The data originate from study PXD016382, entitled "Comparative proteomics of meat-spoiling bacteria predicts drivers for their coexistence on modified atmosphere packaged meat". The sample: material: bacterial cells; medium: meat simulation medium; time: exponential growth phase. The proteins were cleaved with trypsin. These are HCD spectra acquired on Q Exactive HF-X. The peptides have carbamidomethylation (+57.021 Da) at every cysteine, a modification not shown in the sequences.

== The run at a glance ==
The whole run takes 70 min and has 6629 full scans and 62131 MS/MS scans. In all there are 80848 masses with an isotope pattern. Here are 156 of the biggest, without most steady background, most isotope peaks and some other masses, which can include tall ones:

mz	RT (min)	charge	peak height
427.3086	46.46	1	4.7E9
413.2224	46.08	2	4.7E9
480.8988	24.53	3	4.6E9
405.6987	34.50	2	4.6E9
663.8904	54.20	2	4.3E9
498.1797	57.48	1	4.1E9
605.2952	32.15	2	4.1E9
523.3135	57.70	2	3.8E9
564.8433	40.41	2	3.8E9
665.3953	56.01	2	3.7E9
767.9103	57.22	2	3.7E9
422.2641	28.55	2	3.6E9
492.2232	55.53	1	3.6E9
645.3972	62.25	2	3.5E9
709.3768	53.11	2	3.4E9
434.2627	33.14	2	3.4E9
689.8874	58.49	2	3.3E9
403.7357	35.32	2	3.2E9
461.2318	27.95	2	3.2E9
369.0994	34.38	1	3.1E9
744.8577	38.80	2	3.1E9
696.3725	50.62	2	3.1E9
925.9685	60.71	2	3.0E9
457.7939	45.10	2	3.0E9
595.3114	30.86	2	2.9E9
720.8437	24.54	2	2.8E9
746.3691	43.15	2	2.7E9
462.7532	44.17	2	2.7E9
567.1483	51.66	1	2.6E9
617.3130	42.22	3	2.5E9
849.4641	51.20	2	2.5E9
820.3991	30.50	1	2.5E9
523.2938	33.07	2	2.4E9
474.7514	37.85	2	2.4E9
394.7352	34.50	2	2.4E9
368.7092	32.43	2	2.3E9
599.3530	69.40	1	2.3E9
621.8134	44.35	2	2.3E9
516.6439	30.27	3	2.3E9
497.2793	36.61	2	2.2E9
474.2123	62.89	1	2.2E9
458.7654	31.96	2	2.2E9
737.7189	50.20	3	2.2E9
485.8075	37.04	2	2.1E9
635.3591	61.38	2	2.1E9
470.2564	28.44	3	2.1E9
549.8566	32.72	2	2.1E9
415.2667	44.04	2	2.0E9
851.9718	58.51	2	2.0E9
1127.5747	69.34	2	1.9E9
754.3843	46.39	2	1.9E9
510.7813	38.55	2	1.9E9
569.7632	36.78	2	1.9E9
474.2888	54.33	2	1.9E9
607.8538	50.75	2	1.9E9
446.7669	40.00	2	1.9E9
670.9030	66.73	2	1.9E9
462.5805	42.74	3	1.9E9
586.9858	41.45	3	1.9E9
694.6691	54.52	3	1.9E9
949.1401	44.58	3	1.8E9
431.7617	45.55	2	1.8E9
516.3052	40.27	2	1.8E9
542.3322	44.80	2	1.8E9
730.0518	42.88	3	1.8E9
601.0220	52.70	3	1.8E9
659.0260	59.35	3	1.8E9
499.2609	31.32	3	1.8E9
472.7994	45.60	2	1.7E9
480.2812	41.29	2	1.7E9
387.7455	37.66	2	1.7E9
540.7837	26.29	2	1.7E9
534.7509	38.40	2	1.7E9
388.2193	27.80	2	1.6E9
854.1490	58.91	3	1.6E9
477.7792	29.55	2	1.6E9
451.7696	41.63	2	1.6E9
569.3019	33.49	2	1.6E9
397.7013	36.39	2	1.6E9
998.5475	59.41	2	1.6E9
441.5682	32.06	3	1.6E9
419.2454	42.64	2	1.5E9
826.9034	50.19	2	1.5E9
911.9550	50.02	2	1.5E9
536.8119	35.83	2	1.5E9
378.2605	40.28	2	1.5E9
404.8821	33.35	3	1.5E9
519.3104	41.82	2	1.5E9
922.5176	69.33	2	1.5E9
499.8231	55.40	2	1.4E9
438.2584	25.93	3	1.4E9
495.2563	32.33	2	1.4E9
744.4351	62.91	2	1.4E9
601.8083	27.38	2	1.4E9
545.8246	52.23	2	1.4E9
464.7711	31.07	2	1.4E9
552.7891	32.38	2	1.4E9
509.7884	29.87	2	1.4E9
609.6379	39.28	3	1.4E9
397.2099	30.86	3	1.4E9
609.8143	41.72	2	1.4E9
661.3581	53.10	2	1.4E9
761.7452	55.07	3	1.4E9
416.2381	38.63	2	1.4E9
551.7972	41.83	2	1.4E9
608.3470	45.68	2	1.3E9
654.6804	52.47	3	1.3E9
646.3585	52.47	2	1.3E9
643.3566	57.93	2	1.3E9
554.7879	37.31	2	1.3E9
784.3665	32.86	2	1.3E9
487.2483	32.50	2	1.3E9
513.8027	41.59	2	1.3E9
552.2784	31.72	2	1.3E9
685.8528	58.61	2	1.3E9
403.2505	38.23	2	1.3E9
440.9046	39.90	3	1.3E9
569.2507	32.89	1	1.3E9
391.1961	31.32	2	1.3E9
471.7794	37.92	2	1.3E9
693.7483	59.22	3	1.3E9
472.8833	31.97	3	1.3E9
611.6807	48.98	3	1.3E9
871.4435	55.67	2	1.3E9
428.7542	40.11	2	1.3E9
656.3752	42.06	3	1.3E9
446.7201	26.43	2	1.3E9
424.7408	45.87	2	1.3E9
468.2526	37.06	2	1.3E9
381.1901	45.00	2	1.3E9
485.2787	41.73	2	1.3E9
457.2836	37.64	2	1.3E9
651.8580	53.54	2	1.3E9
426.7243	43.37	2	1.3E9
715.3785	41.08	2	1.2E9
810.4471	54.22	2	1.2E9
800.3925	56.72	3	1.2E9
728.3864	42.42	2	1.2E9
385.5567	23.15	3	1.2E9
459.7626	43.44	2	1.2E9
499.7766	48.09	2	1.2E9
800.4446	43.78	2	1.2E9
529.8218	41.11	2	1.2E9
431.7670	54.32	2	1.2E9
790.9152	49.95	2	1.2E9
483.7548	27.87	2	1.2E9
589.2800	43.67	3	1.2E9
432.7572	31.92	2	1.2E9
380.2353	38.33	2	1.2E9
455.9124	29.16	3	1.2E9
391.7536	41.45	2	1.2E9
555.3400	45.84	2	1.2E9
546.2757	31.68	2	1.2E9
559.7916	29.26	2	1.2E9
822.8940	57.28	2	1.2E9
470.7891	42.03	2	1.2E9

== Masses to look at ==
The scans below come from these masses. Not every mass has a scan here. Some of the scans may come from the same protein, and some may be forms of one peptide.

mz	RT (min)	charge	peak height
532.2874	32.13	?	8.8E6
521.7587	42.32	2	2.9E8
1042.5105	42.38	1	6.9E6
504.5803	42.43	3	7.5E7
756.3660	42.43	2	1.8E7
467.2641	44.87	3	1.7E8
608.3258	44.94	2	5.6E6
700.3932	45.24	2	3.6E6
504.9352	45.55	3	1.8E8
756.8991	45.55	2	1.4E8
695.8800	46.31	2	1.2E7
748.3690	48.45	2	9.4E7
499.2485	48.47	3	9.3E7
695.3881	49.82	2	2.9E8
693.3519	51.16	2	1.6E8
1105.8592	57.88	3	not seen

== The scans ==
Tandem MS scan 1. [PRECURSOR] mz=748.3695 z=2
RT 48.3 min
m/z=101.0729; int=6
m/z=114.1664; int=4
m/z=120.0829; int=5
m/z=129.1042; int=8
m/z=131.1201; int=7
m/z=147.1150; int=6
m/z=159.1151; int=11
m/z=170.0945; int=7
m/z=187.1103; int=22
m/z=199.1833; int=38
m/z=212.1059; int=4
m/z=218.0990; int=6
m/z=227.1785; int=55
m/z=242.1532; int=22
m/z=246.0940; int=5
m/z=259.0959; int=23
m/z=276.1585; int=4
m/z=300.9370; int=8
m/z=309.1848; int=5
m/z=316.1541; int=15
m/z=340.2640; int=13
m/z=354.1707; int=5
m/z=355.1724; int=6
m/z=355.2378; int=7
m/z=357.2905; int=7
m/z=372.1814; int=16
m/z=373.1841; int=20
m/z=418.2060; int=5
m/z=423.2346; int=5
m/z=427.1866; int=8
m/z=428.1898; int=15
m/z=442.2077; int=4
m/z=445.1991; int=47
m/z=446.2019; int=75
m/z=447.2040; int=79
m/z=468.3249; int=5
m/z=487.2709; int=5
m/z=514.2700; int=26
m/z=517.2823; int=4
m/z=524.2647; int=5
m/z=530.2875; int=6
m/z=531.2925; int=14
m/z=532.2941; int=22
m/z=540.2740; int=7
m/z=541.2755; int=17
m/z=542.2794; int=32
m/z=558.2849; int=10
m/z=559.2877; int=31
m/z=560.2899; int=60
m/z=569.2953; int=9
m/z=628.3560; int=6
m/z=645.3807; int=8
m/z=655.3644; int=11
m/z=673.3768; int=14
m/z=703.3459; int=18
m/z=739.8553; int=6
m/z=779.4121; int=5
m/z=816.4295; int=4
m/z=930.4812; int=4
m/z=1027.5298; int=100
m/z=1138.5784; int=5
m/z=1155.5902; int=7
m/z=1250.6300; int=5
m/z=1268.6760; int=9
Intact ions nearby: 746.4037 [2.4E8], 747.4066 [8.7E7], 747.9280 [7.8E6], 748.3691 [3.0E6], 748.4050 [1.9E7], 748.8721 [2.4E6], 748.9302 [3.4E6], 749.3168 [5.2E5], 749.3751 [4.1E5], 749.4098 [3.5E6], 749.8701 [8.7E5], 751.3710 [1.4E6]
Best match: NMDDLKNELFEK
Certainty: 90%
Source protein: TetR/AcrR family transcriptional regulator (RAK27_08255, A0AAW9JSY9)
Peaks accounted for: y(1) (147.1150); y(2) (276.1585); y(10) (1250.6300); b(2) (246.0940); y(9)-H2O++ (559.2877); a(2) (218.0990); parent-NH3++ (739.8553); imm. F (120.0829)

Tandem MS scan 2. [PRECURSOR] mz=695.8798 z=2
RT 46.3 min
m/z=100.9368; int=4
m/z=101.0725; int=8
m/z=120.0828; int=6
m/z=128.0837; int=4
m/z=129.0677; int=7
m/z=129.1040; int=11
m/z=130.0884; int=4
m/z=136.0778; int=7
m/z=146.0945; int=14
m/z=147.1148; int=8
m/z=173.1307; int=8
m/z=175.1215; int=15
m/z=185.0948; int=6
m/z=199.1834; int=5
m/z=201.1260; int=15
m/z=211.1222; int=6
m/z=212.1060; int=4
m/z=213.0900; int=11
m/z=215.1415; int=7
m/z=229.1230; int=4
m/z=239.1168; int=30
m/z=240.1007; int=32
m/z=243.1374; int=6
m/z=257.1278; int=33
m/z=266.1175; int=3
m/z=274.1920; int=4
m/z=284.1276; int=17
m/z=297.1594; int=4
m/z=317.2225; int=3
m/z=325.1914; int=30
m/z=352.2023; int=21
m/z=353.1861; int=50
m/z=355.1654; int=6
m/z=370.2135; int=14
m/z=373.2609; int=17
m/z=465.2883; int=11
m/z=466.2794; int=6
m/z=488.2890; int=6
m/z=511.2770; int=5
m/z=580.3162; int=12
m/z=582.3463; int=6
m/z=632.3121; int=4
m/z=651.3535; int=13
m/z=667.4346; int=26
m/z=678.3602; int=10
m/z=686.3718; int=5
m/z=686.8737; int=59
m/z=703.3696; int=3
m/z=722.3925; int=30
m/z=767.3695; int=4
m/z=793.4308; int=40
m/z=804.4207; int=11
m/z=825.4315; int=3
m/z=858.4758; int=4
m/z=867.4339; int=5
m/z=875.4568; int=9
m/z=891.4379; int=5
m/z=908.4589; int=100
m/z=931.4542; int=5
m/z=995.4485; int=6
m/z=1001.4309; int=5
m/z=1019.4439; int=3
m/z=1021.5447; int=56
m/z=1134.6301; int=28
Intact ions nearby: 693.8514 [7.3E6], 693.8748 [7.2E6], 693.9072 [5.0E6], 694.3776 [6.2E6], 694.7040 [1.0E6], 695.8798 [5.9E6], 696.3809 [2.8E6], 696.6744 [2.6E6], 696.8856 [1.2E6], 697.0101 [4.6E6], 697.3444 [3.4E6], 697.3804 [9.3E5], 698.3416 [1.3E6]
Best match: QQILN[+0.9840]AAYDVVR
Certainty: 99%
Source protein: TetR/AcrR family transcriptional regulator (RAK27_08255, A0AAW9JSY9)
Peaks accounted for: y(1) (175.1215); y(2) (274.1920); y(3) (373.2609); y(4) (488.2890); y(5) (651.3535); y(6) (722.3925); y(7) (793.4308); y(8) (908.4589); y(9) (1021.5447); y(9)++ (511.2770); y(10) (1134.6301); b(2) (257.1278); b(3) (370.2135); y(8)-NH3 (891.4379); b(2)-H2O (239.1168); b(2)-NH3 (240.1007); b(3)-H2O (352.2023); b(3)-NH3 (353.1861); b(4)-H2O (465.2883); b(5)-H2O (580.3162); a(1) (101.0725); parent-H2O++ (686.8737); internal LN[+0.9840]-CO (201.1260); internal LN[+0.9840] (229.1230); imm. Y (136.0778)

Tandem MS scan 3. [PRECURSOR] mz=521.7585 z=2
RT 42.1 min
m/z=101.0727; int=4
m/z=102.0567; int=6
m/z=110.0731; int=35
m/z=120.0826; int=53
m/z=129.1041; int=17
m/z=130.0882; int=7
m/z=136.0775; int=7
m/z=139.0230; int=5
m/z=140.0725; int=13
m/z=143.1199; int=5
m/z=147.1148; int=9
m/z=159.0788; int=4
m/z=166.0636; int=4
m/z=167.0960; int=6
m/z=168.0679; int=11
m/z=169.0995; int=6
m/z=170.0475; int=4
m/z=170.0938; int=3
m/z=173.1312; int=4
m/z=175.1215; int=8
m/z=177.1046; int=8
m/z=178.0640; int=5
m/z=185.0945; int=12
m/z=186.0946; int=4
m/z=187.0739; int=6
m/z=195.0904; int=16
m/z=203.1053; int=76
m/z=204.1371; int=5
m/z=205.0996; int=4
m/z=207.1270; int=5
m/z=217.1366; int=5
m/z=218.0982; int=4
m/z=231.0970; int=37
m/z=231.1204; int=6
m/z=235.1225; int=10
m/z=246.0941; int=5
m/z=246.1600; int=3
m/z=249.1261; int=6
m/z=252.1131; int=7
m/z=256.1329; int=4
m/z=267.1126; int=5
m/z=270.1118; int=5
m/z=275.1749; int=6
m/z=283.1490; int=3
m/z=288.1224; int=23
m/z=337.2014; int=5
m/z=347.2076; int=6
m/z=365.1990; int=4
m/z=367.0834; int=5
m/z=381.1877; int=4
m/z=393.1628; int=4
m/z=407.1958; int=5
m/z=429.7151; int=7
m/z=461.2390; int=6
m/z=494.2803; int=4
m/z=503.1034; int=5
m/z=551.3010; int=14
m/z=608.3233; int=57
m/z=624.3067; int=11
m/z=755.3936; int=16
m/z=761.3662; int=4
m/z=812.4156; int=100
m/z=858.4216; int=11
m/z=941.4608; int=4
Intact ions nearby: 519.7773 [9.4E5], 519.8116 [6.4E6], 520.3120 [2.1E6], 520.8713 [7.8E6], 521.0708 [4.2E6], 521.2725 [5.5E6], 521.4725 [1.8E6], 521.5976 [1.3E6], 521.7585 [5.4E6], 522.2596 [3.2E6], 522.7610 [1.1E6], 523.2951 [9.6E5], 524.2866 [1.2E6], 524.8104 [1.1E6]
Best match: TEGFGGFTAR
Certainty: 99%
Source protein: TetR/AcrR family transcriptional regulator (RAK27_08255, A0AAW9JSY9)
Peaks accounted for: y(1) (175.1215); y(2) (246.1600); y(3) (347.2076); y(4) (494.2803); y(5) (551.3010); y(6) (608.3233); y(7) (755.3936); y(8) (812.4156); y(9) (941.4608); b(3) (288.1224); b(3)-H2O (270.1118); a(2) (203.1053); internal EG-CO (159.0788); internal GF-CO (177.1046); internal EG (187.0739); internal GF (205.0996); internal FT (249.1261); imm. E (102.0567); imm. F (120.0826)
Probably mixed in: EFIGHGIGPTIHESPAVPHYGEAGK/5 at m/z 520.87, with y(1) (147.1148); y(2) (204.1371); y(3) (275.1749); y(5) (461.2390); y(6) (624.3067); y(7) (761.3662); y(8) (858.4216)

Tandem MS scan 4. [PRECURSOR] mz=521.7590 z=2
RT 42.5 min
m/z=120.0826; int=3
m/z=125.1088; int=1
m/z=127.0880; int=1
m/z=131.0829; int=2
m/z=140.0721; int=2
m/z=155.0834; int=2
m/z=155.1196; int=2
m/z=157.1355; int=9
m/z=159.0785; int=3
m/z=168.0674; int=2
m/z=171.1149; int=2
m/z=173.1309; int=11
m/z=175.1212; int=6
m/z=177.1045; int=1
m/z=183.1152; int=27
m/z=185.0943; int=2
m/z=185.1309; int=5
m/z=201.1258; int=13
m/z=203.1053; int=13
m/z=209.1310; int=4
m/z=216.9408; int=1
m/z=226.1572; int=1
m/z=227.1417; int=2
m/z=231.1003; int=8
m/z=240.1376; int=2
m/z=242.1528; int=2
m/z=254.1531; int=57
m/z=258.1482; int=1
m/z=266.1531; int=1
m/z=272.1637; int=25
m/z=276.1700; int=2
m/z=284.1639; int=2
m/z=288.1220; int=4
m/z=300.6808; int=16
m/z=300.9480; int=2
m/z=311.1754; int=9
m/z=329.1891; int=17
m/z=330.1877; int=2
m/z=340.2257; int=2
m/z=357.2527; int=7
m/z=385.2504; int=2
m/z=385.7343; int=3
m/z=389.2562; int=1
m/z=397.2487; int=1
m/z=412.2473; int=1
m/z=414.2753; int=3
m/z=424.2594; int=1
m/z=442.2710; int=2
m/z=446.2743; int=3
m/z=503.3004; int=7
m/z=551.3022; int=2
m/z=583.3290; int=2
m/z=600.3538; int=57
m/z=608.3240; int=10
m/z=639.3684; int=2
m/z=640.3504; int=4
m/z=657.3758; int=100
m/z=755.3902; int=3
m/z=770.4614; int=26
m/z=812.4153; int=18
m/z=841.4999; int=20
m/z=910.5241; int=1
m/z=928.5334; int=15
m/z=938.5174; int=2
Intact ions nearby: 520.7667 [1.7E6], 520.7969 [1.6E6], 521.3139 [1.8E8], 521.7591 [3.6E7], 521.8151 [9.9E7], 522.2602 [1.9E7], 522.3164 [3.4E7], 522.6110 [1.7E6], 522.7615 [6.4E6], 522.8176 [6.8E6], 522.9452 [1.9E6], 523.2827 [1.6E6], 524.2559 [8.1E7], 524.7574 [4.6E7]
Same precursor as scan 3 and at about the same time. Recurring here: scan 3's b(3), y(1), y(5), y(6), y(7) and y(8).
Best match: TEGFGGFTAR
Certainty: 90%
Source protein: TetR/AcrR family transcriptional regulator (RAK27_08255, A0AAW9JSY9)
Peaks accounted for: y(1) (175.1212); y(5) (551.3022); y(6) (608.3240); y(7) (755.3902); y(8) (812.4153); b(2) (231.1003); b(3) (288.1220); a(2) (203.1053); imm. F (120.0826)

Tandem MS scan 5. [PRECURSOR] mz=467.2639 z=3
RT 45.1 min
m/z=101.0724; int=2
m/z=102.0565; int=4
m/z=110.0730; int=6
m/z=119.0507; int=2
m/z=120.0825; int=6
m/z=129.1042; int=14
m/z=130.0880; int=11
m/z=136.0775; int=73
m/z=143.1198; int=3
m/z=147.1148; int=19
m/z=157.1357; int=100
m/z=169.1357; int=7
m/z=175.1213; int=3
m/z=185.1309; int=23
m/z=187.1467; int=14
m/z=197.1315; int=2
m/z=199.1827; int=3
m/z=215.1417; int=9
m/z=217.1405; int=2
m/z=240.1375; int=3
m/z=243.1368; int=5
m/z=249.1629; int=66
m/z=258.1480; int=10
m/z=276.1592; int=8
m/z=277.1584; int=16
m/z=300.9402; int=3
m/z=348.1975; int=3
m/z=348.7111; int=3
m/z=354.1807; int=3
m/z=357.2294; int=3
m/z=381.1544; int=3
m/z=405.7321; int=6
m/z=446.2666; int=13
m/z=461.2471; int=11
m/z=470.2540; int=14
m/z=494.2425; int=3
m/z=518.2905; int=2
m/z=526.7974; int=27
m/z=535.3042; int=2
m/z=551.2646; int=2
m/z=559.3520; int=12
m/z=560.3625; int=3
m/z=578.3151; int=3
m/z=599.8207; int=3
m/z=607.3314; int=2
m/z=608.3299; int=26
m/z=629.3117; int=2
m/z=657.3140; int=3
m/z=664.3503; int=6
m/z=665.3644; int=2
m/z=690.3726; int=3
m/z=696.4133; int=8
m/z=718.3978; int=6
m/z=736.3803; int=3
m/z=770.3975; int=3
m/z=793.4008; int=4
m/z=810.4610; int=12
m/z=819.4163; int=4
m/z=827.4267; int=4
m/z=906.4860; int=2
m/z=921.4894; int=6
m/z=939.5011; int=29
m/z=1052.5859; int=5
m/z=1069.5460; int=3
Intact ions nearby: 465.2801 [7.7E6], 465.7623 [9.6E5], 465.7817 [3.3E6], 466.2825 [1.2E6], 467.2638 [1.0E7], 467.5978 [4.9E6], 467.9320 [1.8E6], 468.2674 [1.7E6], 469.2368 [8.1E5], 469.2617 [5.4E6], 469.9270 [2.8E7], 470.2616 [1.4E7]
Best match: ALYIENHLGIEK
Certainty: 99%
Source protein: TetR/AcrR family transcriptional regulator (RAK27_08255, A0AAW9JSY9)
Peaks accounted for: y(1) (147.1148); y(2) (276.1592); y(4) (446.2666); y(5) (559.3520); y(6) (696.4133); y(6)++ (348.7111); y(7) (810.4610); y(7)++ (405.7321); y(8) (939.5011); y(8)++ (470.2540); y(9) (1052.5859); y(9)++ (526.7974); y(10)++ (608.3299); b(2) (185.1309); b(3) (348.1975); y(1)-H2O (129.1042); y(1)-NH3 (130.0880); y(2)-H2O (258.1480); y(8)-H2O (921.4894); y(8)-H2O++ (461.2471); y(10)-NH3++ (599.8207); a(2) (157.1357); internal IE-CO (215.1417); internal IE (243.1368); internal LY-CO (249.1629); internal LY (277.1584); internal ENH (381.1544); internal IENH (494.2425); imm. E (102.0565); imm. H (110.0730); imm. Y (136.0775)

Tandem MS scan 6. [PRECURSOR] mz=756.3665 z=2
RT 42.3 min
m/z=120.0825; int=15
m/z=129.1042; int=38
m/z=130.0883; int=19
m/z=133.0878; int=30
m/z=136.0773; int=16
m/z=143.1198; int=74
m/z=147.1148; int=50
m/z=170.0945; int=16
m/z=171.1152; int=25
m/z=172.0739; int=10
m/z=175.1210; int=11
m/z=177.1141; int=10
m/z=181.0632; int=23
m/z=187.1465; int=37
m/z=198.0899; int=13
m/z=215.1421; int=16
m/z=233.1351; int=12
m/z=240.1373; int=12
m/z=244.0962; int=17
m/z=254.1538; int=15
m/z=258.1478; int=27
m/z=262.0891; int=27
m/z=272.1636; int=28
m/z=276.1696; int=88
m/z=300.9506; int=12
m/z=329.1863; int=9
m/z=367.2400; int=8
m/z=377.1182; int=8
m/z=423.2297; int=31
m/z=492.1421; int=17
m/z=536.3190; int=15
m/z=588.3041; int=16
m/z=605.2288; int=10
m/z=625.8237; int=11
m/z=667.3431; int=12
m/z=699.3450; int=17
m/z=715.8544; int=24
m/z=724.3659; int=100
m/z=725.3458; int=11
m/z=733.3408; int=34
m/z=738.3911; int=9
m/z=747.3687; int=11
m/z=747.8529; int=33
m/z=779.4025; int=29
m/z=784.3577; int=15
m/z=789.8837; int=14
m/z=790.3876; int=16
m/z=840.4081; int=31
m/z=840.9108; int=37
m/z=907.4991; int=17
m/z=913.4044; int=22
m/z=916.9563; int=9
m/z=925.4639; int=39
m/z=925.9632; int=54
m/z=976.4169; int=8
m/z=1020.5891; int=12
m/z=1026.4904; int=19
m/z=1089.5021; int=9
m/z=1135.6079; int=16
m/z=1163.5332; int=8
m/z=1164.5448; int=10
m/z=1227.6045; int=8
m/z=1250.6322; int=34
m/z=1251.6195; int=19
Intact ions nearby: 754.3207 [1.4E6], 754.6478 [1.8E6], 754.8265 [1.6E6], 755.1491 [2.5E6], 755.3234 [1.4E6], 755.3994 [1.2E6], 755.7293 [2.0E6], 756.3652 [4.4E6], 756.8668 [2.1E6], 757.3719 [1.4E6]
Compared with scan 1, this peptide measures about 15.99 Da heavier. Shared peaks include scan 1's y(1) and y(10). Shifted by that mass: that scan's b(2) to 262.0891.
Best match: NM[+15.9949]DDLKNELFEK
Certainty: 99%
Source protein: TetR/AcrR family transcriptional regulator (RAK27_08255, A0AAW9JSY9)
Peaks accounted for: y(1) (147.1148); y(3) (423.2297); y(4) (536.3190); y(6) (779.4025); y(7) (907.4991); y(8) (1020.5891); y(9) (1135.6079); y(10) (1250.6322); y(10)++ (625.8237); y(11)++ (699.3450); b(2) (262.0891); b(3) (377.1182); b(4) (492.1421); b(5) (605.2288); b(8) (976.4169); b(9) (1089.5021); y(1)-H2O (129.1042); y(1)-NH3 (130.0883); y(2)-H2O (258.1478); y(11)-CH4SO++ (667.3431); b(2)-CH4SO (198.0899); parent-CH4SO++ (724.3659); parent-H2O++ (747.3687); parent-NH3++ (747.8529); imm. F (120.0825)

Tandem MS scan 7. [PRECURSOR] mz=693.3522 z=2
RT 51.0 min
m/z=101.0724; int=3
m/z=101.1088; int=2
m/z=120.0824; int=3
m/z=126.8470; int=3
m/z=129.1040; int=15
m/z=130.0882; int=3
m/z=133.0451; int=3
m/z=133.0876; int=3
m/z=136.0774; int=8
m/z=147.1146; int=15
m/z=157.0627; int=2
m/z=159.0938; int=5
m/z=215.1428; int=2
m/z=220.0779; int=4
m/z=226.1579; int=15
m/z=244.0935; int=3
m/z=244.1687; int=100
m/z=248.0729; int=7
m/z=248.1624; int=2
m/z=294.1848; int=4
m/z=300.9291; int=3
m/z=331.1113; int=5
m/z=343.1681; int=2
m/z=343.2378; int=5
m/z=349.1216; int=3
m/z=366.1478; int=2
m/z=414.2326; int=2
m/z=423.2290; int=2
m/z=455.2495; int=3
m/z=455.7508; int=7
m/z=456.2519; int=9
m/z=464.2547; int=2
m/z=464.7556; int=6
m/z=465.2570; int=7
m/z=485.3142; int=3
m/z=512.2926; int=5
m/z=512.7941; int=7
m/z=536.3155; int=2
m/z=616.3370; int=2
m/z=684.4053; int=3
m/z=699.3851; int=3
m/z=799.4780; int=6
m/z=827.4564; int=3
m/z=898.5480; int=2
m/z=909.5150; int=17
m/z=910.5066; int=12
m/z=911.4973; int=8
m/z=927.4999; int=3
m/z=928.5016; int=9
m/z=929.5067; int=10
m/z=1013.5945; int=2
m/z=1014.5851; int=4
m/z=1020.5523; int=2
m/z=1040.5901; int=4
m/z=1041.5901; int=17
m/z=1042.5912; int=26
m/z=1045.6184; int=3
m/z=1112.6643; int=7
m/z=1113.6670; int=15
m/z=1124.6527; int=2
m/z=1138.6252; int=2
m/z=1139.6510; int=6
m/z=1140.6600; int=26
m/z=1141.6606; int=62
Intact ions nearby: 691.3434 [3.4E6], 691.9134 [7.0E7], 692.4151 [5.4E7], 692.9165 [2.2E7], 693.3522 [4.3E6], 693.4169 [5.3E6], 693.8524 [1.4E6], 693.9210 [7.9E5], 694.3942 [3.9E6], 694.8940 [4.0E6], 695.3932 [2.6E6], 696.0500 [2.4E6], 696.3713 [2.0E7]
Best match: CSTQPIYLEFK
Certainty: 99%
Source protein: TetR/AcrR family transcriptional regulator (RAK27_08255, A0AAW9JSY9)
Peaks accounted for: y(1) (147.1146); y(2) (294.1848); y(3) (423.2290); y(4) (536.3155); y(5) (699.3851); y(7) (909.5150); y(9) (1138.6252); b(2) (248.0729); b(3) (349.1216); y(1)-H2O (129.1040); y(1)-NH3 (130.0882); y(8)-NH3 (1020.5523); b(3)-H2O (331.1113); a(1) (133.0451); a(2) (220.0779); imm. Q (101.0724); imm. K (101.1088); imm. F (120.0824); imm. Y (136.0774)

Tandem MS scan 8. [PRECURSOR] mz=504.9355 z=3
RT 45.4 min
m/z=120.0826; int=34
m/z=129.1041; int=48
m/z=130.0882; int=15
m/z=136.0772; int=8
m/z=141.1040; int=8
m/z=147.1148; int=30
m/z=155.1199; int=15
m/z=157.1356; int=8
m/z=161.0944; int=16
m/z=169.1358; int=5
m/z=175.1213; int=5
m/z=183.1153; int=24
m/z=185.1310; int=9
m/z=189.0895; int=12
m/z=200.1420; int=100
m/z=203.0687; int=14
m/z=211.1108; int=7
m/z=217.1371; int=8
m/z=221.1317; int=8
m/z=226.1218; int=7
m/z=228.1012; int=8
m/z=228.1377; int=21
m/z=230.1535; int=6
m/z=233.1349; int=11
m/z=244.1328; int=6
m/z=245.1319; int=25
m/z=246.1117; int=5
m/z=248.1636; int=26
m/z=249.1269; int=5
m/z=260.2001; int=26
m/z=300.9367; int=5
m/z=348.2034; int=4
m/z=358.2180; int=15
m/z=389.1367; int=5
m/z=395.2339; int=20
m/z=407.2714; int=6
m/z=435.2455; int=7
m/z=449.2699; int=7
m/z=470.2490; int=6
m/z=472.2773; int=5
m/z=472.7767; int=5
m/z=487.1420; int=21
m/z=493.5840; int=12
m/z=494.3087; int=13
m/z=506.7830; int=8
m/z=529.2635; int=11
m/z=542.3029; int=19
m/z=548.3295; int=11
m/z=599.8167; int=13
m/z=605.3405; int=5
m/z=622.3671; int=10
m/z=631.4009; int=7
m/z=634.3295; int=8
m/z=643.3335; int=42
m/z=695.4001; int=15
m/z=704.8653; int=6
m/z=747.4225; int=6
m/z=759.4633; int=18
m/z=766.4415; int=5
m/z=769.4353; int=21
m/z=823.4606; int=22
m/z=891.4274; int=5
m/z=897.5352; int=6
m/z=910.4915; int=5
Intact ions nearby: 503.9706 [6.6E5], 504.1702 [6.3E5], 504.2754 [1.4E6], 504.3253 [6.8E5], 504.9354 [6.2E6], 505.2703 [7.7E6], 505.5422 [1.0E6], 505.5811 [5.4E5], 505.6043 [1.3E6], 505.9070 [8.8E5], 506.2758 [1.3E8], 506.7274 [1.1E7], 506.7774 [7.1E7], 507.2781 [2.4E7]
Best match: NLSDADKFQVFTK
Certainty: 99%
Source protein: TetR/AcrR family transcriptional regulator (RAK27_08255, A0AAW9JSY9)
Peaks accounted for: y(1) (147.1148); y(2) (248.1636); y(3) (395.2339); y(4) (494.3087); y(5) (622.3671); y(6) (769.4353); y(7) (897.5352); y(7)++ (449.2699); y(8)++ (506.7830); y(9)++ (542.3029); y(10)++ (599.8167); y(11)++ (643.3335); b(2) (228.1377); b(8) (891.4274); y(1)-H2O (129.1041); y(1)-NH3 (130.0882); y(2)-H2O (230.1535); y(5)-NH3 (605.3405); y(11)-H2O++ (634.3295); b(2)-NH3 (211.1108); a(2) (200.1420); internal SD (203.0687); internal FT-CO (221.1317); internal DK (244.1328); internal FT (249.1269); internal SDAD (389.1367); imm. F (120.0826)

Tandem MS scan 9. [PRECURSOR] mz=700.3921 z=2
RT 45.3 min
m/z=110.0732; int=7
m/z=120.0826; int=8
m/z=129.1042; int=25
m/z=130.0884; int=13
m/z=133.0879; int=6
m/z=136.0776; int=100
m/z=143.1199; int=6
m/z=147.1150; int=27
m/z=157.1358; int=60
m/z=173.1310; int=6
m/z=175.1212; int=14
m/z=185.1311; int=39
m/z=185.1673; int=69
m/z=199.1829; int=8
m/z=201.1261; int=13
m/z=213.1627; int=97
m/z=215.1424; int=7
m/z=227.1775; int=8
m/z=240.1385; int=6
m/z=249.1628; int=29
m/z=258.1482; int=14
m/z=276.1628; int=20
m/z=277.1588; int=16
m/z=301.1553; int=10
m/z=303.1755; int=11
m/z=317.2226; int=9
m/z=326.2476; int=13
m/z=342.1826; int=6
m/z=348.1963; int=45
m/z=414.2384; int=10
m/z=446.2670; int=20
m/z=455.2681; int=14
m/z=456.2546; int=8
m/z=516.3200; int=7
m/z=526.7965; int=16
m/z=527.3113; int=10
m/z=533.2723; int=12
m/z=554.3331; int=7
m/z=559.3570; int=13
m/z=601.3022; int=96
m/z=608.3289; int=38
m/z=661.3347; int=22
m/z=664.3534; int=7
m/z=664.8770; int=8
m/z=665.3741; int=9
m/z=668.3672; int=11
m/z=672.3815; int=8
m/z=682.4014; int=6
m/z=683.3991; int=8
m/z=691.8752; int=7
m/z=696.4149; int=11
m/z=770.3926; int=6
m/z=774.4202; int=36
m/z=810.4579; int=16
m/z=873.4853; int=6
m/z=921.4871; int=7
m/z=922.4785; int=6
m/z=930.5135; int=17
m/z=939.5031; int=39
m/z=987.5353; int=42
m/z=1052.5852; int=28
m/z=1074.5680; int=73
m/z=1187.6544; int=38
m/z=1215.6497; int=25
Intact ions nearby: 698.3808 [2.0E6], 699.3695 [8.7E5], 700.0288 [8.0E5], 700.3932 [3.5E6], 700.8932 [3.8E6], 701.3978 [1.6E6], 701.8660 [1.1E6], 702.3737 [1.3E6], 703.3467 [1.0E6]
Same neutral mass as scan 5, in a different charge state and at about the same time. Shared peaks include that scan's y(4), y(5), y(6), y(7), y(8), y(9), y(9)++ and y(10)++.
Best match: ALYIENHLGIEK
Certainty: 99%
Source protein: TetR/AcrR family transcriptional regulator (RAK27_08255, A0AAW9JSY9)
Peaks accounted for: y(1) (147.1150); y(2) (276.1628); y(4) (446.2670); y(5) (559.3570); y(6) (696.4149); y(7) (810.4579); y(8) (939.5031); y(9) (1052.5852); y(9)++ (526.7965); y(10) (1215.6497); y(10)++ (608.3289); y(11)++ (664.8770); b(2) (185.1311); b(3) (348.1963); y(1)-H2O (129.1042); y(1)-NH3 (130.0884); y(2)-H2O (258.1482); y(8)-H2O (921.4871); y(8)-NH3 (922.4785); a(2) (157.1358); parent-NH3++ (691.8752); imm. H (110.0732); imm. Y (136.0776); y(11)++ M+1 (665.3741)
Probably mixed in: VLLSGGVIQQETR/2 at m/z 700.41, with y(1) (175.1212); b(2) (213.1627); b(3) (326.2476); y(4) (533.2723); y(5) (661.3347); y(6) (774.4202); y(7) (873.4853); y(8) (930.5135); y(9) (987.5353); y(10) (1074.5680); y(11) (1187.6544)

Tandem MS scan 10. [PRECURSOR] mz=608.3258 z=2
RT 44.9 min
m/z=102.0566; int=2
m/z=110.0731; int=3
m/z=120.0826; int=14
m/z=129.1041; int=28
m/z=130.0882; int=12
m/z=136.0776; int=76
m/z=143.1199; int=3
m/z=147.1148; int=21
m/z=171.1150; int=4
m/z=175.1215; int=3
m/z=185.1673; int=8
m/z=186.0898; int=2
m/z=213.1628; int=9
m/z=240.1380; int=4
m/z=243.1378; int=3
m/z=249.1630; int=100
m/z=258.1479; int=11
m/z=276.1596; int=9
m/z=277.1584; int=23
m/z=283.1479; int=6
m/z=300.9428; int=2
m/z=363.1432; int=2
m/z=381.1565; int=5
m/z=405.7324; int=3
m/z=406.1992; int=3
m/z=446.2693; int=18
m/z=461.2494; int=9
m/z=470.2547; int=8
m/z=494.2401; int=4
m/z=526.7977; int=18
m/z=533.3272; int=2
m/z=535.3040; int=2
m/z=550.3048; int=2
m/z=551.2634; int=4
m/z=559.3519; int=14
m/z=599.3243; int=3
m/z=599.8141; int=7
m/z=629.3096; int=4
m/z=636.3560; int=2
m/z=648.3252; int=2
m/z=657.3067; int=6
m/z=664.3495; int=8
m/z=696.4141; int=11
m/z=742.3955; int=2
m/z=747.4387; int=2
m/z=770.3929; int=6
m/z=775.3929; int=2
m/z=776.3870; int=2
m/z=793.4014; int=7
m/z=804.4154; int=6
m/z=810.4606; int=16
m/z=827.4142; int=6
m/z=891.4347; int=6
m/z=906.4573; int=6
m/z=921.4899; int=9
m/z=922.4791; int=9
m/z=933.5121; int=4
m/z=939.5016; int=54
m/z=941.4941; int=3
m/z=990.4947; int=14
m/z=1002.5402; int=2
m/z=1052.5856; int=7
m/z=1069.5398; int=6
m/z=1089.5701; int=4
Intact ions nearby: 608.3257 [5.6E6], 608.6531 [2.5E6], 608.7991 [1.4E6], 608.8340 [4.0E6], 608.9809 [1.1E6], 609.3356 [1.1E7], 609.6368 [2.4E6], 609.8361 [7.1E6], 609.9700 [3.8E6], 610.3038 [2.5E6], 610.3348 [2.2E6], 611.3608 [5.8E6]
Against scan 9, the neutral mass is about 184.13 Da lighter. Recurring here: that scan's y(2), y(4), y(5), y(6), y(7), y(8), y(9) and y(9)++.
Best match: YIENHLGIEK
Certainty: 90%
Source protein: TetR/AcrR family transcriptional regulator (RAK27_08255, A0AAW9JSY9)
Peaks accounted for: y(1) (147.1148); y(2) (276.1596); y(4) (446.2693); y(5) (559.3519); y(6) (696.4141); y(7) (810.4606); y(7)++ (405.7324); y(8) (939.5016); y(8)++ (470.2547); y(9) (1052.5856); y(9)++ (526.7977); b(2) (277.1584); b(3) (406.1992); b(5) (657.3067); b(6) (770.3929); b(7) (827.4142); b(9) (1069.5398); y(1)-H2O (129.1041); y(1)-NH3 (130.0882); y(2)-H2O (258.1479); y(8)-H2O (921.4899); y(8)-H2O++ (461.2494); a(2) (249.1630); a(5) (629.3096); a(6) (742.3955); parent-H2O++ (599.3243); parent-NH3++ (599.8141); internal LG-CO (143.1199); internal LG (171.1150); internal IE (243.1378); internal ENH-H2O (363.1432); internal ENH (381.1565); internal IENH (494.2401); imm. E (102.0566); imm. H (110.0731); imm. Y (136.0776)

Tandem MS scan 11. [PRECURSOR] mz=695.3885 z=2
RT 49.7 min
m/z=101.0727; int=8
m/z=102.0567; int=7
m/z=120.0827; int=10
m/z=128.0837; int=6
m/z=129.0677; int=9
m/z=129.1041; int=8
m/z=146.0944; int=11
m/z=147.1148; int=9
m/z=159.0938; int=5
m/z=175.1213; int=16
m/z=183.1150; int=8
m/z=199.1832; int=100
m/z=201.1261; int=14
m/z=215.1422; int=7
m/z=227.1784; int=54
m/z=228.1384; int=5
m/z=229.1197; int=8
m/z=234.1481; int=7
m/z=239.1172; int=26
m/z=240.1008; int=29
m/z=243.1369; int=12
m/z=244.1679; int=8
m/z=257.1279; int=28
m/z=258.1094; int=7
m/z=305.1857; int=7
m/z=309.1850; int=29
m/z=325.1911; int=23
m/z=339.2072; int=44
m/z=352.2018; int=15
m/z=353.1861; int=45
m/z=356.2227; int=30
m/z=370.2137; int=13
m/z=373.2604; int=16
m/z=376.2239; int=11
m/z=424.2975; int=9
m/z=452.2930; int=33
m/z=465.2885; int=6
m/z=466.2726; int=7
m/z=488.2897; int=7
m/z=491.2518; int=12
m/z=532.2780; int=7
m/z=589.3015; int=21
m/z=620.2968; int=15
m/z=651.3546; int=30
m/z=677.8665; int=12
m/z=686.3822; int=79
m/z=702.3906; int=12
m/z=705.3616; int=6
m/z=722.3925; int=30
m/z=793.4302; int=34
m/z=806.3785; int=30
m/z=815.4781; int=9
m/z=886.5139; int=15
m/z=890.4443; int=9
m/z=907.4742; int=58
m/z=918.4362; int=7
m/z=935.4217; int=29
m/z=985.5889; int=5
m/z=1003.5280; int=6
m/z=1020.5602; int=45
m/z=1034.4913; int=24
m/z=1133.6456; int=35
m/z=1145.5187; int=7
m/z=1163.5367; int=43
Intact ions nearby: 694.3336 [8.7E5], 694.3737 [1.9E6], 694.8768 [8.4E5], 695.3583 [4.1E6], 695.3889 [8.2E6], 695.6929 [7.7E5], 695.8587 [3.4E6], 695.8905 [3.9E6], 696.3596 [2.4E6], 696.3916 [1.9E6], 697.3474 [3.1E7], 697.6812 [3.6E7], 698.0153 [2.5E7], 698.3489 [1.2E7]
Against scan 2, this peptide measures about 0.98 Da lighter. The peaks in common include scan 2's b(2), b(3), y(1), y(3), y(4), y(5), y(6) and y(7). Shifted by that mass: scan 2's y(8) to 907.4742, y(9) to 1020.5602, y(10) to 1133.6456.
Best match: QQILNAAYDVVR
Certainty: 99%
Source protein: TetR/AcrR family transcriptional regulator (RAK27_08255, A0AAW9JSY9)
Peaks accounted for: y(1) (175.1213); y(3) (373.2604); y(4) (488.2897); y(5) (651.3546); y(6) (722.3925); y(7) (793.4302); y(8) (907.4742); y(9) (1020.5602); y(10) (1133.6456); b(2) (257.1279); b(3) (370.2137); y(6)-NH3 (705.3616); y(8)-NH3 (890.4443); y(9)-NH3 (1003.5280); b(2)-H2O (239.1172); b(2)-NH3 (240.1008); b(3)-H2O (352.2018); b(3)-NH3 (353.1861); b(4)-H2O (465.2885); b(4)-NH3 (466.2726); a(1) (101.0727); parent-H2O++ (686.3822); internal LN (228.1384)
Probably mixed in: LIEVEWEDAASK/2 at m/z 695.36, with y(1) (147.1148); b(2) (227.1784); y(2) (234.1481); y(3) (305.1857); b(3) (356.2227); y(4) (376.2239); y(5) (491.2518); y(6) (620.2968); y(7) (806.3785); y(8) (935.4217); y(9) (1034.4913); y(10) (1163.5367)

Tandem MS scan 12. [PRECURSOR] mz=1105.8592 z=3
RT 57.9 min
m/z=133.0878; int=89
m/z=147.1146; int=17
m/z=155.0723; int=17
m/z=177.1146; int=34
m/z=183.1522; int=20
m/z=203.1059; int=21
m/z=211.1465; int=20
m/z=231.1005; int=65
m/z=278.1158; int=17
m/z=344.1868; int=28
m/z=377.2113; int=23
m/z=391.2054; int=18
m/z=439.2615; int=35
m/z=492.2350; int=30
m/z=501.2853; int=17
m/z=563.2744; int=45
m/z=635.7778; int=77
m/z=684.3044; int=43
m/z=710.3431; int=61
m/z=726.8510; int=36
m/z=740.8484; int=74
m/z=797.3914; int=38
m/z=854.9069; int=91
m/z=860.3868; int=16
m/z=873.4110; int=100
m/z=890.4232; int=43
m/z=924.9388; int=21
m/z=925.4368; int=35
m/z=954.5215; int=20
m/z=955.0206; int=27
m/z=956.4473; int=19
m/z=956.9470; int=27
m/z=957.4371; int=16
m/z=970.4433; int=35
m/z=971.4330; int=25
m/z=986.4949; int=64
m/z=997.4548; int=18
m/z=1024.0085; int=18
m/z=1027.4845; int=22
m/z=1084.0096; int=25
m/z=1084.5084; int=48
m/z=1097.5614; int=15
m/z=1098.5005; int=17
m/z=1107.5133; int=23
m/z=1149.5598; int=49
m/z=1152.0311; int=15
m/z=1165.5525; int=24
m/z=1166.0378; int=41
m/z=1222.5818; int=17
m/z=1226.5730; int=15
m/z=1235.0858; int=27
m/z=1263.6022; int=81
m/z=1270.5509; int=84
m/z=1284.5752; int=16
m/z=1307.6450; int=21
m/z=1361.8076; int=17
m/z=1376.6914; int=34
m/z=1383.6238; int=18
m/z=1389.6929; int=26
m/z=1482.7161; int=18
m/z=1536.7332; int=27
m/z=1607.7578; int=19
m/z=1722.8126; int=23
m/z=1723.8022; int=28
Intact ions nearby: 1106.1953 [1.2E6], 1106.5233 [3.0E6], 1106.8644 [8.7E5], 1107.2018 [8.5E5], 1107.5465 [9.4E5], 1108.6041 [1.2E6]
Best match: TEIYSHEHTGDPLLDACLNYIYFADTEK
Certainty: 99%
Source protein: TetR/AcrR family transcriptional regulator (RAK27_08255, A0AAW9JSY9)
Peaks accounted for: y(1) (147.1146); y(3) (377.2113); y(4) (492.2350); y(5) (563.2744); y(6) (710.3431); y(7) (873.4110); y(8) (986.4949); y(9) (1149.5598); y(10) (1263.6022); y(11) (1376.6914); y(12) (1536.7332); y(13) (1607.7578); b(2) (231.1005); b(3) (344.1868); b(7) (860.3868); b(8) (997.4548); b(9) (1098.5005); b(11) (1270.5509); b(11)++ (635.7778); b(12)++ (684.3044); b(13)++ (740.8484); b(14)++ (797.3914); b(15)++ (854.9069); b(16)++ (890.4232); b(17)++ (970.4433); b(19)++ (1084.0096); a(2) (203.1059); internal PL-CO (183.1522); internal PL (211.1465); internal NY (278.1158); internal LNY (391.2054); internal DPLL (439.2615); b(19)++ M+1 (1084.5084)

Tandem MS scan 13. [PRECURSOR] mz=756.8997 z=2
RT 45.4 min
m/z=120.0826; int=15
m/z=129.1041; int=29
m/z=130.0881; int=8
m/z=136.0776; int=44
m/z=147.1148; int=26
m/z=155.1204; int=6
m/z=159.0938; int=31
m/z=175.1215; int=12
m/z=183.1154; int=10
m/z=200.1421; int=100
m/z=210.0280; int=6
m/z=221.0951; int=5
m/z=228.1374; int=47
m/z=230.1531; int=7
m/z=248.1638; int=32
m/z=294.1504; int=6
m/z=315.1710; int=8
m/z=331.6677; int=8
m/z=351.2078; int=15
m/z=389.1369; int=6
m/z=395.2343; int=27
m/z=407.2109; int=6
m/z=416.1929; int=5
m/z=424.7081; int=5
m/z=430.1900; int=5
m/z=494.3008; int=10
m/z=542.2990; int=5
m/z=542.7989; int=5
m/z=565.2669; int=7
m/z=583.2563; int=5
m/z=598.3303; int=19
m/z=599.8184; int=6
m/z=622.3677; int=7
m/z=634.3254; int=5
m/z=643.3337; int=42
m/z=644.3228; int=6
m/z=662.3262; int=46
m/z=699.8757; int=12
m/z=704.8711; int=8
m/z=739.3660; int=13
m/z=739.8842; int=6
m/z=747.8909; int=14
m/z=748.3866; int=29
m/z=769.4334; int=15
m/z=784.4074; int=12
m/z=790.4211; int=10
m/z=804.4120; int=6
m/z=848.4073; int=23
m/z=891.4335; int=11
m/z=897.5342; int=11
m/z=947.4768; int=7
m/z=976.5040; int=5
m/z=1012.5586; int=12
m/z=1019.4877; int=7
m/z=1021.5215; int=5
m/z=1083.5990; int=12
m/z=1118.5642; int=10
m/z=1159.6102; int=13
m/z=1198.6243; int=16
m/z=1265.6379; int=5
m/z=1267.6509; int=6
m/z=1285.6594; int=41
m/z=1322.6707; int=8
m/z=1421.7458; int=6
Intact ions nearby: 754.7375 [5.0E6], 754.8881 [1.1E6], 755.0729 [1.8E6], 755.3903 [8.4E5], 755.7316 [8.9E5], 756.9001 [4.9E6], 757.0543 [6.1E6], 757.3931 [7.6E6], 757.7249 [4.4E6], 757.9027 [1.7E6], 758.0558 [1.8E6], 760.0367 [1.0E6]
The same neutral mass as scan 8, at another charge and at about the same time. The peaks in common include scan 8's y(3), y(4), y(5), y(6), y(7), y(9)++, y(10)++ and y(11)++.
Best match: NLSDADKFQVFTK
Certainty: 99%
Source protein: TetR/AcrR family transcriptional regulator (RAK27_08255, A0AAW9JSY9)
Peaks accounted for: y(1) (147.1148); y(2) (248.1638); y(3) (395.2343); y(4) (494.3008); y(5) (622.3677); y(6) (769.4334); y(7) (897.5342); y(8) (1012.5586); y(9) (1083.5990); y(9)++ (542.2990); y(10) (1198.6243); y(10)++ (599.8184); y(11) (1285.6594); y(11)++ (643.3337); y(12)++ (699.8757); b(2) (228.1374); b(3) (315.1710); b(8) (891.4335); b(9) (1019.4877); b(10) (1118.5642); b(11) (1265.6379); y(1)-H2O (129.1041); y(1)-NH3 (130.0881); y(2)-H2O (230.1531); y(11)-H2O (1267.6509); y(11)-H2O++ (634.3254); a(2) (200.1421); parent-H2O++ (747.8909); parent-NH3++ (748.3866); internal SDAD (389.1369); imm. F (120.0826); y(9)++ M+1 (542.7989)

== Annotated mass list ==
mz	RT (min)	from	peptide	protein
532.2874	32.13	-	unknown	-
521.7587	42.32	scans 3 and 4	TEGFGGFTAR	TetR/AcrR family transcriptional regulator (A0AAW9JSY9)
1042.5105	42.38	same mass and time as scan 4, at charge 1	TEGFGGFTAR	TetR/AcrR family transcriptional regulator (A0AAW9JSY9)
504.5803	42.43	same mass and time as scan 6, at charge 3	NM[+15.9949]DDLKNELFEK	TetR/AcrR family transcriptional regulator (A0AAW9JSY9)
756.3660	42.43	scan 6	NM[+15.9949]DDLKNELFEK	TetR/AcrR family transcriptional regulator (A0AAW9JSY9)
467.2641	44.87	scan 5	ALYIENHLGIEK	TetR/AcrR family transcriptional regulator (A0AAW9JSY9)
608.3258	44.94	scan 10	YIENHLGIEK	TetR/AcrR family transcriptional regulator (A0AAW9JSY9)
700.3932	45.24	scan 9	ALYIENHLGIEK	TetR/AcrR family transcriptional regulator (A0AAW9JSY9)
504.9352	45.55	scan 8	NLSDADKFQVFTK	TetR/AcrR family transcriptional regulator (A0AAW9JSY9)
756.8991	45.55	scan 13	NLSDADKFQVFTK	TetR/AcrR family transcriptional regulator (A0AAW9JSY9)
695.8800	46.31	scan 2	QQILN[+0.9840]AAYDVVR	TetR/AcrR family transcriptional regulator (A0AAW9JSY9)
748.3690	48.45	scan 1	NMDDLKNELFEK	TetR/AcrR family transcriptional regulator (A0AAW9JSY9)
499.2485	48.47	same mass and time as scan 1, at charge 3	NMDDLKNELFEK	TetR/AcrR family transcriptional regulator (A0AAW9JSY9)
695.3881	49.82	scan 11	QQILNAAYDVVR	TetR/AcrR family transcriptional regulator (A0AAW9JSY9)
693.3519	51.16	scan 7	CSTQPIYLEFK	TetR/AcrR family transcriptional regulator (A0AAW9JSY9)
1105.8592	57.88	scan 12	TEIYSHEHTGDPLLDACLNYIYFADTEK	TetR/AcrR family transcriptional regulator (A0AAW9JSY9)

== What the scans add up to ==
- Scans 1, 2, 3, 4, 5, 6, 7, 8, 9, 10, 11, 12 and 13: 8 peptides of TetR/AcrR family transcriptional regulator (RAK27_08255, A0AAW9JSY9). These scans cover residues 10-31, 39-61, 68-95, 100-111 and 132-144 of its 187 residues.